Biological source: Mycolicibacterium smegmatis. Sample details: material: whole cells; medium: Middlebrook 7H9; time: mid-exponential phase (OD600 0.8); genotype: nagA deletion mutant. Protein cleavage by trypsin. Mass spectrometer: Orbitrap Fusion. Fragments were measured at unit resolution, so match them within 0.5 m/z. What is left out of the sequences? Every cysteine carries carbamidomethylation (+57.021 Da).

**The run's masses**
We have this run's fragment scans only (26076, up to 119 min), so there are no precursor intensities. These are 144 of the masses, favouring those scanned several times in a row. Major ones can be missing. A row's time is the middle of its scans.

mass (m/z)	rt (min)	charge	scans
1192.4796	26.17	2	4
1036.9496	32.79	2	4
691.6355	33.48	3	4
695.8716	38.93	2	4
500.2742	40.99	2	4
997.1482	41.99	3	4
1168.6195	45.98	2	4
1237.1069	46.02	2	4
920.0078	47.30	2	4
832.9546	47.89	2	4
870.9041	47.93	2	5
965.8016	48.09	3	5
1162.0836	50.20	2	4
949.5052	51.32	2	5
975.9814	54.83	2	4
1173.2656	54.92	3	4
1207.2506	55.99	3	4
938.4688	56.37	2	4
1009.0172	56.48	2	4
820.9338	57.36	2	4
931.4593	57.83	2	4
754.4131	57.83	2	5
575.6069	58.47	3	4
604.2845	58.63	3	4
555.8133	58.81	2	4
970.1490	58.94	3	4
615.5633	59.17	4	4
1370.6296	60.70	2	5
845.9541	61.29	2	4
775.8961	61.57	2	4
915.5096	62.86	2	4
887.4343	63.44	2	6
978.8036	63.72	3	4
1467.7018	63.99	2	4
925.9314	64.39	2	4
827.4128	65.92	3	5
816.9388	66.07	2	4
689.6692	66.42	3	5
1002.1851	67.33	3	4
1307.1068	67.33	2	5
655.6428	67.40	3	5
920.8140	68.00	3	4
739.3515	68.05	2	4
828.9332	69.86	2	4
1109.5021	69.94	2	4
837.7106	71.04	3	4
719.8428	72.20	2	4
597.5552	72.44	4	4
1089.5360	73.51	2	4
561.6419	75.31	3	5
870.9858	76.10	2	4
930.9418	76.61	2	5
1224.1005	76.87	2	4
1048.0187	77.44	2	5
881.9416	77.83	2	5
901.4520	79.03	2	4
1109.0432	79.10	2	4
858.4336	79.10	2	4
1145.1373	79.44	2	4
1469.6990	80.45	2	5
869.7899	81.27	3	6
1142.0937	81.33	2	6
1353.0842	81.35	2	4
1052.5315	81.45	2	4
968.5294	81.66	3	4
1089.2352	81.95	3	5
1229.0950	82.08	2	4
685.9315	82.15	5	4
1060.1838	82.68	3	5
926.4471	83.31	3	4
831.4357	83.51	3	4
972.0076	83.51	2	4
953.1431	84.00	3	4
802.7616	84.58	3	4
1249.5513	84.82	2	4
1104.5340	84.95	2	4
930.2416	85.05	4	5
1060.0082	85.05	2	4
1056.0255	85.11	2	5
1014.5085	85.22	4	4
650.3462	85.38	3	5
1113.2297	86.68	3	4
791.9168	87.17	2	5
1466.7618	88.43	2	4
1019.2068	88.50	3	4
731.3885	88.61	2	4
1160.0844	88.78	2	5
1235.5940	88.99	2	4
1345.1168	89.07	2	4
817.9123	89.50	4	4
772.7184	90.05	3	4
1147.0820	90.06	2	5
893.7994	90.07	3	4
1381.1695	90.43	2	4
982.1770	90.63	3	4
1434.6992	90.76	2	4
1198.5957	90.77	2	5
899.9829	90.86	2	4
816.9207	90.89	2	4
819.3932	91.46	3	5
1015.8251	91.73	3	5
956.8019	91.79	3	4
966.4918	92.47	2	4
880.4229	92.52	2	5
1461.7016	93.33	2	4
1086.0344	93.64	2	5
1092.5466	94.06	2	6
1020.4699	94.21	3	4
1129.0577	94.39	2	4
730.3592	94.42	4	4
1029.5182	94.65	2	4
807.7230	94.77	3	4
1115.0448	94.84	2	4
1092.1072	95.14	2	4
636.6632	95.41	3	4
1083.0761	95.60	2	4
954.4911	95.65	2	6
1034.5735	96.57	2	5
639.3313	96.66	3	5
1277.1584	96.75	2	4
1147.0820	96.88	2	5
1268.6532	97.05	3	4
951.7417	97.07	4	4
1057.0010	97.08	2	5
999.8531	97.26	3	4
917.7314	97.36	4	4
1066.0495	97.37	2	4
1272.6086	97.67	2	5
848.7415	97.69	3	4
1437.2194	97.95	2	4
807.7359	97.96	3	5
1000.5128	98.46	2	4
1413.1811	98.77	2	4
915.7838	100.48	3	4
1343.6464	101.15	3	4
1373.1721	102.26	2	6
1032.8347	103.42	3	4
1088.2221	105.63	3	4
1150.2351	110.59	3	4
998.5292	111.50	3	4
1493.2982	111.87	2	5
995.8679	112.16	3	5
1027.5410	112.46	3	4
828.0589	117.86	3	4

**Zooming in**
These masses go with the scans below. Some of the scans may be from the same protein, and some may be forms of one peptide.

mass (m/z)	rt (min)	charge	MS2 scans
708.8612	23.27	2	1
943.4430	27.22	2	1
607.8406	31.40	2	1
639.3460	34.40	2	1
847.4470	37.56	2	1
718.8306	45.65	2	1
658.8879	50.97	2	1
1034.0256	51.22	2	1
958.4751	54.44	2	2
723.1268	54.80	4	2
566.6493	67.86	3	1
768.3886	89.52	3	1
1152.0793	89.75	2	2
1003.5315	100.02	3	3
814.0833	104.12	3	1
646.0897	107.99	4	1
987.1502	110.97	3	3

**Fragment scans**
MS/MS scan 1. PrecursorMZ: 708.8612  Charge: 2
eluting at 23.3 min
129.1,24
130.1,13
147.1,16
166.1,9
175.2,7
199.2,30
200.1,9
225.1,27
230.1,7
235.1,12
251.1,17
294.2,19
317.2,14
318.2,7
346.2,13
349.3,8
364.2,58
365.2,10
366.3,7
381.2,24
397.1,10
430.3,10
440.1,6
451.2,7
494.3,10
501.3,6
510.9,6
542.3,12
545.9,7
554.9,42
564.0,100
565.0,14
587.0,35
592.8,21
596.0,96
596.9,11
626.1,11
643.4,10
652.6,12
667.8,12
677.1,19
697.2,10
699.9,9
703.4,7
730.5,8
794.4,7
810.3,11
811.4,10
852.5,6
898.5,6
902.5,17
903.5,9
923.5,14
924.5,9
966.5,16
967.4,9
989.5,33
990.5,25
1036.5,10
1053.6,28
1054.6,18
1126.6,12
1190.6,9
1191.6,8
Possible identities:
1. IIHSGDTQALSM[Oxidation]K, probability 99%
Source protein: Uncharacterized protein (MSMEI_0076, I7FCE3)
Assignments:
  147.1 y1 +K
  294.2 y2 +M[Oxidation]
  381.2 y3 +S
  494.3 y4 +L
  794.4 y7 +TQA
  966.5 y9 +GD
  1053.6 y10 +S
  1190.6 y11 +H
  596.0 y11²⁺
  652.6 y12²⁺ +I
  364.2 b3 +IIH
  451.2 b4 +S
  852.5 b8
  923.5 b9 +A
  1036.5 b10 +L
  129.1 y1-H2O
  587.0 y11-H2O²⁺
  346.2 b3-H2O
  199.2 a2
  699.9 precursor-H2O²⁺
  365.2 b3 M+1
  924.5 b9 M+1
  967.4 y9 M+1
  1054.6 y10 M+1
  1191.6 y11 M+1

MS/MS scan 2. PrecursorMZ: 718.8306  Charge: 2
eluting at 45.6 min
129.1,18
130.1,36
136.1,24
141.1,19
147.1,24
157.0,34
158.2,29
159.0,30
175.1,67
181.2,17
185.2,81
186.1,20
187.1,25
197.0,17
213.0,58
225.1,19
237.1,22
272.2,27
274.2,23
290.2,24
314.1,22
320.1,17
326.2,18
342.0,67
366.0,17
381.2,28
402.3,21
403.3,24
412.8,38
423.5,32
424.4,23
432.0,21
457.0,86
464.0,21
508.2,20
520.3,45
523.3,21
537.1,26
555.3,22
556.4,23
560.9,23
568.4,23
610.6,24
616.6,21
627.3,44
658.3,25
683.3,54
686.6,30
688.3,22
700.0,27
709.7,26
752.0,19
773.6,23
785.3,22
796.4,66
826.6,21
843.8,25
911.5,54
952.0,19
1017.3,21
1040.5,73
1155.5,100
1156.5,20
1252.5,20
Possible identities:
1. LAPDEDLYTEDR, probability 99%
Source protein: Uncharacterized protein (MSMEI_0076, I7FCE3)
Assignments:
  175.1 y1 +R
  290.2 y2 +D
  520.3 y4 +TE
  683.3 y5 +Y
  796.4 y6 +L
  911.5 y7 +D
  1040.5 y8 +E
  1155.5 y9 +D
  1252.5 y10 +P
  185.2 b2 +LA
  272.2 y2-H2O
  508.2 b5-H2O
  136.1 Y immonium
  1156.5 y9 M+1

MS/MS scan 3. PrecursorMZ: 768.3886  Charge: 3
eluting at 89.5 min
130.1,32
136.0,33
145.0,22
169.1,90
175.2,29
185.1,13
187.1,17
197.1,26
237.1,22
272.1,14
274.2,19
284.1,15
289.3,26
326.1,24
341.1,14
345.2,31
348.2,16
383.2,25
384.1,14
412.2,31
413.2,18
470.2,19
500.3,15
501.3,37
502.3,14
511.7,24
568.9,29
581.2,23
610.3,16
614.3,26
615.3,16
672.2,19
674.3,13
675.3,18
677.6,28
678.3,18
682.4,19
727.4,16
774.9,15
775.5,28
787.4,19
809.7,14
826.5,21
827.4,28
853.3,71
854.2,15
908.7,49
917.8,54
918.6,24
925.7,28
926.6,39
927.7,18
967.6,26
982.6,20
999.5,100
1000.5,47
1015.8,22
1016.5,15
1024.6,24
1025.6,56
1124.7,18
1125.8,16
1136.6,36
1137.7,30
Possible identities:
1. SGEPVEGVAELVHPDDLVDAVR, probability 99%
Source protein: D-isomer specific 2-hydroxyacid dehydrogenase, NAD-binding (MSMEG_3422, A0QXT8)
Assignments:
  175.2 y1 +R
  345.2 y3 +AV
  672.2 y6 +LVD
  787.4 y7 +D
  999.5 y9 +PD
  500.3 y9²⁺
  1136.6 y10 +H
  675.3 y12²⁺ +LV
  774.9 y14²⁺ +AE
  853.3 y16²⁺ +GV
  917.8 y17²⁺ +E
  677.6 y19³⁺ +PV
  145.0 b2 +SG
  470.2 b5 +EPV
  826.5 b9
  982.6 y9-NH3
  581.2 b6-H2O
  727.4 a8
  274.2 y2 or b3
  1015.8 y19²⁺ or b20²⁺
  1000.5 y9 M+1
  1137.7 y10 M+1

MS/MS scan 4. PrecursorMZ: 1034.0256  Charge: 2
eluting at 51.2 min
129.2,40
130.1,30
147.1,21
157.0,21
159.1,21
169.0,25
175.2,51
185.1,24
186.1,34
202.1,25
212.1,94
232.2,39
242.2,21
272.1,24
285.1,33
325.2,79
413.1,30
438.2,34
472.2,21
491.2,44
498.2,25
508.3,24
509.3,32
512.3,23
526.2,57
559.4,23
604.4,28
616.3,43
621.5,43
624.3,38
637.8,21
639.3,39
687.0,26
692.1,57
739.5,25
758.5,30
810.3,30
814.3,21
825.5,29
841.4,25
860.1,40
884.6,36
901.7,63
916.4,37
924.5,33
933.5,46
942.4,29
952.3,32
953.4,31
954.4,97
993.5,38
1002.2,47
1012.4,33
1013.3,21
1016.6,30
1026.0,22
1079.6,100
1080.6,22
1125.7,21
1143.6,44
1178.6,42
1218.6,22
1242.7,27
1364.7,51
Possible identities:
1. SNPNLLWVHTM[Oxidation]AAGGGGQIK, probability 99%
Source protein: D-isomer specific 2-hydroxyacid dehydrogenase, NAD-binding (MSMEG_3422, A0QXT8)
Assignments:
  147.1 y1 +K
  559.4 y6
  616.3 y7 +G
  758.5 y9 +AA
  1143.6 y12 +HTM[Oxidation]
  1242.7 y13 +V
  933.5 y18²⁺
  202.1 b2 +SN
  413.1 b4 +PN
  526.2 b5 +L
  639.3 b6 +L
  825.5 b7 +W
  924.5 b8 +V
  129.2 y1-H2O
  242.2 y2-H2O
  185.1 b2-NH3
  508.3 b5-H2O
  498.2 a5
  1026.0 precursor-NH3²⁺
  159.1 W immonium

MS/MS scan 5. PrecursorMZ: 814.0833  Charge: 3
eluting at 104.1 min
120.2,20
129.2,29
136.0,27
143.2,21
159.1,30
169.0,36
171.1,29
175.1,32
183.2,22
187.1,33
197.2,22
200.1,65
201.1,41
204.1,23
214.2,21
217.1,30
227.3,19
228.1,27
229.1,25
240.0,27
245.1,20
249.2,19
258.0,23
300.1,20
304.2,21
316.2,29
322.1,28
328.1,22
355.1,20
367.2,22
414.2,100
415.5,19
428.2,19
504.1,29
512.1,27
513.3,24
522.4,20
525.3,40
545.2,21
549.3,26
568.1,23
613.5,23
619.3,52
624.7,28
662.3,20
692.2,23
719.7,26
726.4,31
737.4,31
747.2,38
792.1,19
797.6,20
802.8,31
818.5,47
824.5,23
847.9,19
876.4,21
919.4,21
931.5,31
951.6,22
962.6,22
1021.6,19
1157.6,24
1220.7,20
Possible identities:
1. VPAVLAGESISLDEQLAQWEER, probability 99%
Source protein: Nucleoside triphosphate pyrophosphohydrolase (mazG, A0R3C4)
Assignments:
  175.1 y1 +R
  304.2 y2 +E
  217.1 y3²⁺ +E
  619.3 y4 +W
  747.2 y5 +Q
  818.5 y6 +A
  931.5 y7 +L
  197.2 b2 +VP
  367.2 b4 +AV
  737.4 b8
  824.5 b9 +S
  847.9 b17²⁺
  169.0 a2
  159.1 W immonium

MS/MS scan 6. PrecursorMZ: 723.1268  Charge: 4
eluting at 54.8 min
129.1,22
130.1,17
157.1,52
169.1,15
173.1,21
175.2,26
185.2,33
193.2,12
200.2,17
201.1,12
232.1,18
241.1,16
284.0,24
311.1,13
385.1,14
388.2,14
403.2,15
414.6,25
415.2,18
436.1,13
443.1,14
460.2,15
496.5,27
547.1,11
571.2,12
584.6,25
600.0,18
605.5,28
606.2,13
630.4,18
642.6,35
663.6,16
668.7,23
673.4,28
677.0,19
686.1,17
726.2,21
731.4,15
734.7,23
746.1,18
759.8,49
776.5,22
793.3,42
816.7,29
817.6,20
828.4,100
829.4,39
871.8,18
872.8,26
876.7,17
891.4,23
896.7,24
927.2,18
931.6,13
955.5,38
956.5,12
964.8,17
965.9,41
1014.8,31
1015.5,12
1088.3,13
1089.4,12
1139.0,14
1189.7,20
Possible identities:
1. LAQEATTFVDAHDKLVANHPTLENVR, probability 99%
Source protein: Uncharacterized protein (MSMEI_0076, I7FCE3)
Assignments:
  175.2 y1 +R
  388.2 y3 +NV
  630.4 y5 +LE
  731.4 y6 +T
  828.4 y7 +P
  965.9 y8 +H
  746.1 y13²⁺
  605.5 y16³⁺ +AHD
  1014.8 y18²⁺ +VD
  677.0 y18³⁺
  1088.3 y19²⁺ +F
  1139.0 y20²⁺ +T
  759.8 y20³⁺
  793.3 y21³⁺ +T
  185.2 b2 +LA
  642.6 b18³⁺
  157.1 a2 or y1-H2O
  829.4 y7 M+1

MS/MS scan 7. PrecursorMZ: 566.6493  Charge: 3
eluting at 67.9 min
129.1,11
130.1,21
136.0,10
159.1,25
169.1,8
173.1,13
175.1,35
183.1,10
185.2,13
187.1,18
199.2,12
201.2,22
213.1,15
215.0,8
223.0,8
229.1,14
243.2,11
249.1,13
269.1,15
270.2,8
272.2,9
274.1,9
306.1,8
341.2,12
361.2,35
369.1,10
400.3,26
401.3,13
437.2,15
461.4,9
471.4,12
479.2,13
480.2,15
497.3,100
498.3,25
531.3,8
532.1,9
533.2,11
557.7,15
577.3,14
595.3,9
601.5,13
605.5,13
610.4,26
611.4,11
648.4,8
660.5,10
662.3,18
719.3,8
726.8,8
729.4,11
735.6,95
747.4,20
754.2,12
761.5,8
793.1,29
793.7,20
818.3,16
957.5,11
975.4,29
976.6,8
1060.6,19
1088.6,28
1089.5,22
Possible identities:
1. IDFIRDQSLLPPQR, probability 99%
Source protein: D-isomer specific 2-hydroxyacid dehydrogenase, NAD-binding (MSMEG_3422, A0QXT8)
Assignments:
  175.1 y1 +R
  400.3 y3 +PQ
  497.3 y4 +P
  249.1 y4²⁺
  610.4 y5 +L
  306.1 y5²⁺
  605.5 y10²⁺
  735.6 y12²⁺ +FI
  793.1 y13²⁺ +D
  229.1 b2 +ID
  975.4 b8
  1088.6 b9 +L
  601.5 b10²⁺ +L
  480.2 y4-NH3
  957.5 b8-H2O
  479.2 b8-H2O²⁺ or y4-H2O
  498.3 y4 M+1
  611.4 y5 M+1
  1089.5 b9 M+1

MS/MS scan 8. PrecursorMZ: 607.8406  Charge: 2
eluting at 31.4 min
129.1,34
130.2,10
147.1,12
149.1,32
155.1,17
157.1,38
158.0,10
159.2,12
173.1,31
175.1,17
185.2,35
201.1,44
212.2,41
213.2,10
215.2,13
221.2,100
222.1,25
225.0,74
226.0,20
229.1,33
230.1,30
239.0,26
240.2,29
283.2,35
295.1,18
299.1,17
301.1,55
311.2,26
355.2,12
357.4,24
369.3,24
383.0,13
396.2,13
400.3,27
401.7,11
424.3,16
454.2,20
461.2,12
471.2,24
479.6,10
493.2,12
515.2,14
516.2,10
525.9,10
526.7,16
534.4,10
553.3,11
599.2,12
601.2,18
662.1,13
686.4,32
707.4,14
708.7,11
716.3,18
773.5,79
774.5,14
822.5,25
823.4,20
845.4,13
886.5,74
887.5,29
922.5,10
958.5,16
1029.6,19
Possible identities:
1. AGTVLSSQAVGPK, probability 99%
Source protein: Carbohydrate kinase FGGY (xylB, I7G8X4)
Assignments:
  147.1 y1 +K
  301.1 y3 +GP
  400.3 y4 +V
  471.2 y5 +A
  686.4 y7 +SQ
  773.5 y8 +S
  886.5 y9 +L
  129.1 b2 +AG
  283.2 y3-H2O
  454.2 y5-NH3
  212.2 b3-H2O
  311.2 b4-H2O
  424.3 b5-H2O
  774.5 y8 M+1
  887.5 y9 M+1

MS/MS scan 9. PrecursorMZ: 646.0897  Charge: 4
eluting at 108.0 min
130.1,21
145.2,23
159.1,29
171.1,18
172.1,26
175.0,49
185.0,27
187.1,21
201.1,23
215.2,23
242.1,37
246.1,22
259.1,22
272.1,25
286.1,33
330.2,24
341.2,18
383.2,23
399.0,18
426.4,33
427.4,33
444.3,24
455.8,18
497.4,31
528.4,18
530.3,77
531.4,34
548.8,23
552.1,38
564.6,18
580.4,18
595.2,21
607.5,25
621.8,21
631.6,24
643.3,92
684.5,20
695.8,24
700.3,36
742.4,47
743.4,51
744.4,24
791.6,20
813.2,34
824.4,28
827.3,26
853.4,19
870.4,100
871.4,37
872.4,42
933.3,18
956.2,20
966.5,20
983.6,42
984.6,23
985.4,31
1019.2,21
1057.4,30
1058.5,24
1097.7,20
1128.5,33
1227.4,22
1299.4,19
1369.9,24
Possible identities:
1. SGNADELREELGDVLLQVLFHAR, probability 99%
Source protein: Nucleoside triphosphate pyrophosphohydrolase (mazG, A0R3C4)
Assignments:
  175.0 y1 +R
  246.1 y2 +A
  383.2 y3 +H
  530.3 y4 +F
  643.3 y5 +L
  742.4 y6 +V
  870.4 y7 +Q
  983.6 y8 +L
  548.8 y9²⁺ +L
  684.5 y12²⁺ +GDV
  580.4 y15³⁺ +EEL
  813.2 y21³⁺
  145.2 b2 +SG
  259.1 b3 +N
  330.2 b4 +A
  743.4 b14²⁺
  853.4 y7-NH3
  966.5 y8-NH3
  242.1 b3-NH3
  531.4 y4 M+1
  871.4 y7 M+1
  984.6 y8 M+1

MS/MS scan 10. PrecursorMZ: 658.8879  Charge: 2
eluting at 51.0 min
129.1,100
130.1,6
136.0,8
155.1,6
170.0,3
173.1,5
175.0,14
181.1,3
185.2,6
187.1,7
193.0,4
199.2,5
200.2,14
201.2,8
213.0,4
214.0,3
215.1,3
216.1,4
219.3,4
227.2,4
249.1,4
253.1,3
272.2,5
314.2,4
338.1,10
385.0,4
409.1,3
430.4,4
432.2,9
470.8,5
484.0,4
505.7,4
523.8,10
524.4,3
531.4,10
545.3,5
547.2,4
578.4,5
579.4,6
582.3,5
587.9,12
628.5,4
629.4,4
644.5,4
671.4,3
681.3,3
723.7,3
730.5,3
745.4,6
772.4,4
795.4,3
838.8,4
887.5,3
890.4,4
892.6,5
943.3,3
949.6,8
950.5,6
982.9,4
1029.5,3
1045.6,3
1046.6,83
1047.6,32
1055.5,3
Possible identities:
1. AAKPGFTLVSLGR, probability 99%
Source protein: D-isomer specific 2-hydroxyacid dehydrogenase, NAD-binding (MSMEG_3422, A0QXT8)
Assignments:
  175.0 y1 +R
  432.2 y4 +SLG
  531.4 y5 +V
  644.5 y6 +L
  745.4 y7 +T
  892.6 y8 +F
  949.6 y9 +G
  1046.6 y10 +P
  523.8 y10²⁺
  587.9 y11²⁺ +K
  215.1 y2-NH3
  1029.5 y10-NH3
  253.1 b3-H2O
  950.5 y9 M+1
  1047.6 y10 M+1

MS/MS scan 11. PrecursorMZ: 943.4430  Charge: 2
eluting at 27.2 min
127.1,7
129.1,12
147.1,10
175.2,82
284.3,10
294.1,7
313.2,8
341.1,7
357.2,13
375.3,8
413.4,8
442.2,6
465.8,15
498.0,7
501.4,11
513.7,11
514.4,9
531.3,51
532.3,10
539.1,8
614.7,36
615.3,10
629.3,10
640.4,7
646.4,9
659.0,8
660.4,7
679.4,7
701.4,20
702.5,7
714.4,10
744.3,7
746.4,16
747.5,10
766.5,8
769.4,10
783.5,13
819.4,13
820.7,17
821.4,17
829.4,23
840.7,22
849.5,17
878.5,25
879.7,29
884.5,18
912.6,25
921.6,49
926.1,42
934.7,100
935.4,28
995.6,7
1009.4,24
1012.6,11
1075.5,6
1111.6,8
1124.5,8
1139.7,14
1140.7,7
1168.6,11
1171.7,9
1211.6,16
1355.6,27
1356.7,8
Possible identities:
1. TSGPWESEQTHDSLRR, probability 99%
Source protein: Nucleoside triphosphate pyrophosphohydrolase (mazG, A0R3C4)
Assignments:
  175.2 y1 +R
  531.3 y4 +SLR
  646.4 y5 +D
  783.5 y6 +H
  884.5 y7 +T
  1012.6 y8 +Q
  614.7 y10²⁺ +SE
  679.4 y11²⁺ +E
  849.5 y14²⁺ +GPW
  1355.6 b12
  313.2 y2-H2O
  514.4 y4-NH3
  629.3 y5-NH3
  766.5 y6-NH3
  995.6 y8-NH3
  498.0 y8-H2O²⁺
  1211.6 y10-NH3
  640.4 b6-H2O
  501.4 a5
  1075.5 a10
  934.7 precursor-H2O²⁺
  532.3 y4 M+1
  1356.7 b12 M+1

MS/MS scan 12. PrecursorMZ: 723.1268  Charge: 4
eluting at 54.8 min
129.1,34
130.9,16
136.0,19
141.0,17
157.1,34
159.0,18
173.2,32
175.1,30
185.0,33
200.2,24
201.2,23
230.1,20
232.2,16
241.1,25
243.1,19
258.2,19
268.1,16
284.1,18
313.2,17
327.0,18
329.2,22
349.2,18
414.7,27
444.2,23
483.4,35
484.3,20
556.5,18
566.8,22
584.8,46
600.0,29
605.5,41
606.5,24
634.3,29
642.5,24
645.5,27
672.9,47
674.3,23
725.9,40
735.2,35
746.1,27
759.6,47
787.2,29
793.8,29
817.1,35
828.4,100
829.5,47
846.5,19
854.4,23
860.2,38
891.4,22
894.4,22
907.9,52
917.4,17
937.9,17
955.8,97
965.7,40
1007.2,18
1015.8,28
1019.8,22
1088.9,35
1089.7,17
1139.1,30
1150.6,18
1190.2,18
Same precursor as scan 6 and at about the same time. Recurring here: that scan's b2, y1, y7, y13²⁺, y16³⁺, y20²⁺ and y20³⁺.
Possible identities:
1. LAQEATTFVDAHDKLVANHPTLENVR, probability 90%
Source protein: Uncharacterized protein (MSMEI_0076, I7FCE3)
Assignments:
  175.1 y1 +R
  828.4 y7
  414.7 y7²⁺
  483.4 y8²⁺ +H
  1150.6 y10 +AN
  746.1 y13²⁺ +KLV
  907.9 y16²⁺ +AHD
  605.5 y16³⁺
  725.9 y19³⁺ +FVD
  1139.1 y20²⁺ +T
  759.6 y20³⁺
  817.1 y22³⁺ +AT
  860.2 y23³⁺ +E
  185.0 b2 +LA
  313.2 b3 +Q
  157.1 a2 or y1-H2O
  829.5 y7 M+1

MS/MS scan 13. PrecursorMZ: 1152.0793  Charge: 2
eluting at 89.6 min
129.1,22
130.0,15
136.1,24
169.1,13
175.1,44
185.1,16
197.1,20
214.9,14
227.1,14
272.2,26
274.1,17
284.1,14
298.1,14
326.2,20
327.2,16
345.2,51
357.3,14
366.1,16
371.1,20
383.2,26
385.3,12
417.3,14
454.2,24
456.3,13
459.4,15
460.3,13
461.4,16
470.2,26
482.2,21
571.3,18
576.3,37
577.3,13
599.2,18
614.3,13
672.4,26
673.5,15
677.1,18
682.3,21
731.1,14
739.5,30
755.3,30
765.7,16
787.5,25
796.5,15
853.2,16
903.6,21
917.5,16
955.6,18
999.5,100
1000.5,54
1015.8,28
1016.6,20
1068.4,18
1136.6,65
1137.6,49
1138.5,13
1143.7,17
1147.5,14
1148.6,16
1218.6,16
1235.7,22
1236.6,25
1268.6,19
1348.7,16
Same neutral mass as scan 3, at another charge and at about the same time. The peaks in common include that scan's b5, y1, y3, y6, y7, y9, y10 and y17²⁺.
Possible identities:
1. SGEPVEGVAELVHPDDLVDAVR, probability 99%
Source protein: D-isomer specific 2-hydroxyacid dehydrogenase, NAD-binding (MSMEG_3422, A0QXT8)
Assignments:
  175.1 y1 +R
  345.2 y3 +AV
  460.3 y4 +D
  672.4 y6 +LV
  787.5 y7 +D
  999.5 y9 +PD
  1136.6 y10 +H
  1235.7 y11 +V
  1348.7 y12 +L
  739.5 y13²⁺ +E
  917.5 y17²⁺
  274.1 b3 +SGE
  371.1 b4 +P
  470.2 b5 +V
  599.2 b6 +E
  755.3 b8 +GV
  955.6 b10 +AE
  1068.4 b11 +L
  1218.6 y11-NH3
  571.3 a6
  673.5 y6 M+1
  1000.5 y9 M+1
  1137.6 y10 M+1

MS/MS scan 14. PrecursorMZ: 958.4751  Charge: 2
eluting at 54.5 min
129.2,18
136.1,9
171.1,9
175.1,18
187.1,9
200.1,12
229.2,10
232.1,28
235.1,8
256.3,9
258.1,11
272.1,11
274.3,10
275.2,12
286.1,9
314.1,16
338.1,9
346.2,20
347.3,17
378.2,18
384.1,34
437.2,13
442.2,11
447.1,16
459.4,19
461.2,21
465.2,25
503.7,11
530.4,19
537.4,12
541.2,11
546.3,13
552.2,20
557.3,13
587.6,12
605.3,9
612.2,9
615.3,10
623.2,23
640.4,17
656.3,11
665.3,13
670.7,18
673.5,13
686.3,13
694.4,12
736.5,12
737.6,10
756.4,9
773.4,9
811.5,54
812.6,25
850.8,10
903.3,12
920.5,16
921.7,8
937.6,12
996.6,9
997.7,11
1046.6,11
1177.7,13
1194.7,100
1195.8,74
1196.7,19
Possible identities:
1. ASSM[Oxidation]DDVPTGQPALALAQK, probability 90%
Source protein: Nucleoside triphosphate pyrophosphohydrolase (mazG, A0R3C4)
Assignments:
  275.2 y2 +QK
  346.2 y3 +A
  459.4 y4 +L
  530.4 y5 +A
  811.5 y8 +PAL
  996.6 y10 +GQ
  1194.7 y12 +PT
  623.2 b6
  920.5 b9 +VPT
  1177.7 y12-NH3
  605.3 b6-H2O
  694.4 a7
  812.6 y8 M+1
  921.7 b9 M+1
  1195.8 y12 M+1

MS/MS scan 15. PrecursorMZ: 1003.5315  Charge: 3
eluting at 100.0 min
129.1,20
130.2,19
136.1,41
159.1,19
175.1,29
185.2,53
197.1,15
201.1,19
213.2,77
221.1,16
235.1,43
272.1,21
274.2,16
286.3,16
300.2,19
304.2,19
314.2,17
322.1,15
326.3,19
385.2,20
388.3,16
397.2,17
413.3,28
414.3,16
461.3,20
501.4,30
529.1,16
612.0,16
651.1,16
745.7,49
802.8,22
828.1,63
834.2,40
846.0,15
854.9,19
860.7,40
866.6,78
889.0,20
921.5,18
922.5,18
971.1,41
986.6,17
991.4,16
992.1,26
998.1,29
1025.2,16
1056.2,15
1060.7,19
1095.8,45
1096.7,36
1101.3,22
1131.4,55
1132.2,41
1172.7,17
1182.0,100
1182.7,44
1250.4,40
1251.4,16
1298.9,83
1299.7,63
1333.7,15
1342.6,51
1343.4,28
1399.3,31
Possible identities:
1. VLISPHTAALNSAEDRLIADLFAENATR, probability 99%
Source protein: D-isomer specific 2-hydroxyacid dehydrogenase, NAD-binding (MSMEG_3422, A0QXT8)
Assignments:
  175.1 y1 +R
  461.3 y4 +NAT
  921.5 y8
  1333.7 y12
  745.7 y13²⁺ +R
  802.8 y14²⁺ +D
  1095.8 y20²⁺
  1131.4 y21²⁺ +A
  1182.0 y22²⁺ +T
  1250.4 y23²⁺ +H
  834.2 y23³⁺
  1298.9 y24²⁺ +P
  866.6 y24³⁺
  1342.6 y25²⁺ +S
  213.2 b2 +VL
  326.3 b3 +I
  413.3 b4 +S
  1101.3 b21²⁺
  1172.7 y22-H2O²⁺
  185.2 a2

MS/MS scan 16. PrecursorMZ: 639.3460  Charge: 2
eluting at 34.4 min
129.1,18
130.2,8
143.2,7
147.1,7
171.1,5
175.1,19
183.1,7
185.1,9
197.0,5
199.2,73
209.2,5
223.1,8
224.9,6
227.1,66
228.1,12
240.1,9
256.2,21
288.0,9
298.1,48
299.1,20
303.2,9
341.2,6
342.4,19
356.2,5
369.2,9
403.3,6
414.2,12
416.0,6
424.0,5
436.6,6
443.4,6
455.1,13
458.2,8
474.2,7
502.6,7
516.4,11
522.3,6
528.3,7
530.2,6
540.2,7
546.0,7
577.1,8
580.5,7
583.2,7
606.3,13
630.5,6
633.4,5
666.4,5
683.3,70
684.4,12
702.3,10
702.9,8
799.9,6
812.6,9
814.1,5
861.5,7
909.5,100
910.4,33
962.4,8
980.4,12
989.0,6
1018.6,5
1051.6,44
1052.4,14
Possible identities:
1. LIAAPEPQPGER, probability 99%
Source protein: Nucleoside triphosphate pyrophosphohydrolase (mazG, A0R3C4)
Assignments:
  175.1 y1 +R
  458.2 y4 +PGE
  683.3 y6 +PQ
  342.4 y6²⁺
  909.5 y8 +PE
  455.1 y8²⁺
  980.4 y9 +A
  1051.6 y10 +A
  227.1 b2 +LI
  298.1 b3 +A
  369.2 b4 +A
  666.4 y6-NH3
  962.4 y9-H2O
  209.2 b2-H2O
  199.2 a2
  341.2 a4
  684.4 y6 M+1
  910.4 y8 M+1
  1052.4 y10 M+1

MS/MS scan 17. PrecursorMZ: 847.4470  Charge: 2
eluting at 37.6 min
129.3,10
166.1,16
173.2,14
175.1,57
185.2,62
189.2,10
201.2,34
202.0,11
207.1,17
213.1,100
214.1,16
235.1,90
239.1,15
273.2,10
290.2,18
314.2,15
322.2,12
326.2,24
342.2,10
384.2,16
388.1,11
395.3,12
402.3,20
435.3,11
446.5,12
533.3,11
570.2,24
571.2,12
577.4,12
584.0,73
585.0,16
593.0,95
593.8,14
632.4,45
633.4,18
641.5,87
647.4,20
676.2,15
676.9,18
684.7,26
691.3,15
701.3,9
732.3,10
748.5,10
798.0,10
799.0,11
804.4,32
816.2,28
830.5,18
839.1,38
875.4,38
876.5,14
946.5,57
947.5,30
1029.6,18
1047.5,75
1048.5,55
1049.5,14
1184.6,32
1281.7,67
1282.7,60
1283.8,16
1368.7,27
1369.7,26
Compared with scan 15, the neutral mass is about 1314.69 Da lighter. Shared peaks include that scan's b2, b3 and y1. Moved by the same mass, divided by the ion's charge: scan 15's y23²⁺ to 593.0 (y11²⁺ here), y24²⁺ to 641.5 (y12²⁺ here).
Possible identities:
1. VLISPHTAALNSAEDR, probability 99%
Source protein: D-isomer specific 2-hydroxyacid dehydrogenase, NAD-binding (MSMEG_3422, A0QXT8)
Assignments:
  175.1 y1 +R
  290.2 y2 +D
  691.3 y6
  804.4 y7 +L
  875.4 y8 +A
  946.5 y9 +A
  1047.5 y10 +T
  1184.6 y11 +H
  593.0 y11²⁺
  1281.7 y12 +P
  641.5 y12²⁺
  1368.7 y13 +S
  798.0 y15²⁺ +LI
  213.1 b2 +VL
  326.2 b3 +I
  647.4 b6 +SPH
  748.5 b7 +T
  273.2 y2-NH3
  395.3 b4-H2O
  185.2 a2
  876.5 y8 M+1
  947.5 y9 M+1
  1048.5 y10 M+1
  1282.7 y12 M+1
  1369.7 y13 M+1

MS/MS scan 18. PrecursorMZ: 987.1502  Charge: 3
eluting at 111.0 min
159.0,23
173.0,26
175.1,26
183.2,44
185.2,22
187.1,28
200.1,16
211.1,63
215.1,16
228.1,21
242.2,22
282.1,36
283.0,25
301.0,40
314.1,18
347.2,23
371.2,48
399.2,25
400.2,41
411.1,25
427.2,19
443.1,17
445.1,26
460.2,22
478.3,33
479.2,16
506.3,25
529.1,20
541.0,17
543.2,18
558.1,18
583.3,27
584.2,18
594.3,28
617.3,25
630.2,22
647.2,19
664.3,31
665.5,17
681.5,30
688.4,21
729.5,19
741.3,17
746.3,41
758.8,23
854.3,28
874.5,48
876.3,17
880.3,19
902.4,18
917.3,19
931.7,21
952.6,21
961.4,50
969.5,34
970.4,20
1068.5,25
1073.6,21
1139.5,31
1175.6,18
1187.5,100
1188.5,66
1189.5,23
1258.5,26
Possible identities:
1. DGQVGFAALDVFAAEPLAPESPLWSDEK, probability 90%
Source protein: D-isomer specific 2-hydroxyacid dehydrogenase, NAD-binding (MSMEG_3422, A0QXT8)
Assignments:
  478.3 y4
  664.3 y5 +W
  874.5 y7 +PL
  961.4 y8 +S
  1187.5 y10 +PE
  594.3 y10²⁺
  1258.5 y11 +A
  173.0 b2 +DG
  301.0 b3 +Q
  400.2 b4 +V
  746.3 b8
  1073.6 b11 +LDV
  460.2 y4-H2O
  1139.5 b23-H2O²⁺
  647.2 y5-NH3 or a7
  159.0 W immonium
  1188.5 y10 M+1

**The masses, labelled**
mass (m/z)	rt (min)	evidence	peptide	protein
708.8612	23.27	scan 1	IIHSGDTQALSM[Oxidation]K	Uncharacterized protein (I7FCE3)
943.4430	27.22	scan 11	TSGPWESEQTHDSLRR	mazG
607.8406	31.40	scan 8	AGTVLSSQAVGPK	xylB
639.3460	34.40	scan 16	LIAAPEPQPGER	mazG
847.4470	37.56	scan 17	VLISPHTAALNSAEDR	D-isomer specific 2-hydroxyacid dehydrogenase, NAD-binding (A0QXT8)
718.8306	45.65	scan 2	LAPDEDLYTEDR	Uncharacterized protein (I7FCE3)
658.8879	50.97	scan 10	AAKPGFTLVSLGR	D-isomer specific 2-hydroxyacid dehydrogenase, NAD-binding (A0QXT8)
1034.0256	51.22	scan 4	SNPNLLWVHTM[Oxidation]AAGGGGQIK	D-isomer specific 2-hydroxyacid dehydrogenase, NAD-binding (A0QXT8)
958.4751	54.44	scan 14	ASSM[Oxidation]DDVPTGQPALALAQK	mazG
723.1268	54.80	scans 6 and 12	LAQEATTFVDAHDKLVANHPTLENVR	Uncharacterized protein (I7FCE3)
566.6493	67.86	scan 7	IDFIRDQSLLPPQR	D-isomer specific 2-hydroxyacid dehydrogenase, NAD-binding (A0QXT8)
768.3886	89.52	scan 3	SGEPVEGVAELVHPDDLVDAVR	D-isomer specific 2-hydroxyacid dehydrogenase, NAD-binding (A0QXT8)
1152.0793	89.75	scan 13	SGEPVEGVAELVHPDDLVDAVR	D-isomer specific 2-hydroxyacid dehydrogenase, NAD-binding (A0QXT8)
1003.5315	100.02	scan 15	VLISPHTAALNSAEDRLIADLFAENATR	D-isomer specific 2-hydroxyacid dehydrogenase, NAD-binding (A0QXT8)
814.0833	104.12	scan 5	VPAVLAGESISLDEQLAQWEER	mazG
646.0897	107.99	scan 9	SGNADELREELGDVLLQVLFHAR	mazG
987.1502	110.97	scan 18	DGQVGFAALDVFAAEPLAPESPLWSDEK	D-isomer specific 2-hydroxyacid dehydrogenase, NAD-binding (A0QXT8)

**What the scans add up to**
- Scans 1, 2, 6 and 12: 3 peptides of Uncharacterized protein (MSMEI_0076, I7FCE3). These scans cover residues 142-154, 210-235 and 488-499 of its 520 residues.
- Scans 3, 4, 7, 10, 13, 15, 17 and 18: 7 peptides of D-isomer specific 2-hydroxyacid dehydrogenase, NAD-binding (MSMEG_3422, A0QXT8). These scans cover residues 22-35, 83-102, 197-218, 244-256 and 271-326 of its 343 residues.
- Scans 5, 9, 11, 14 and 16: 5 peptides of Nucleoside triphosphate pyrophosphohydrolase (mazG, A0R3C4). These scans cover residues 75-86, 99-114, 129-151, 178-199 and 210-228 of its 324 residues.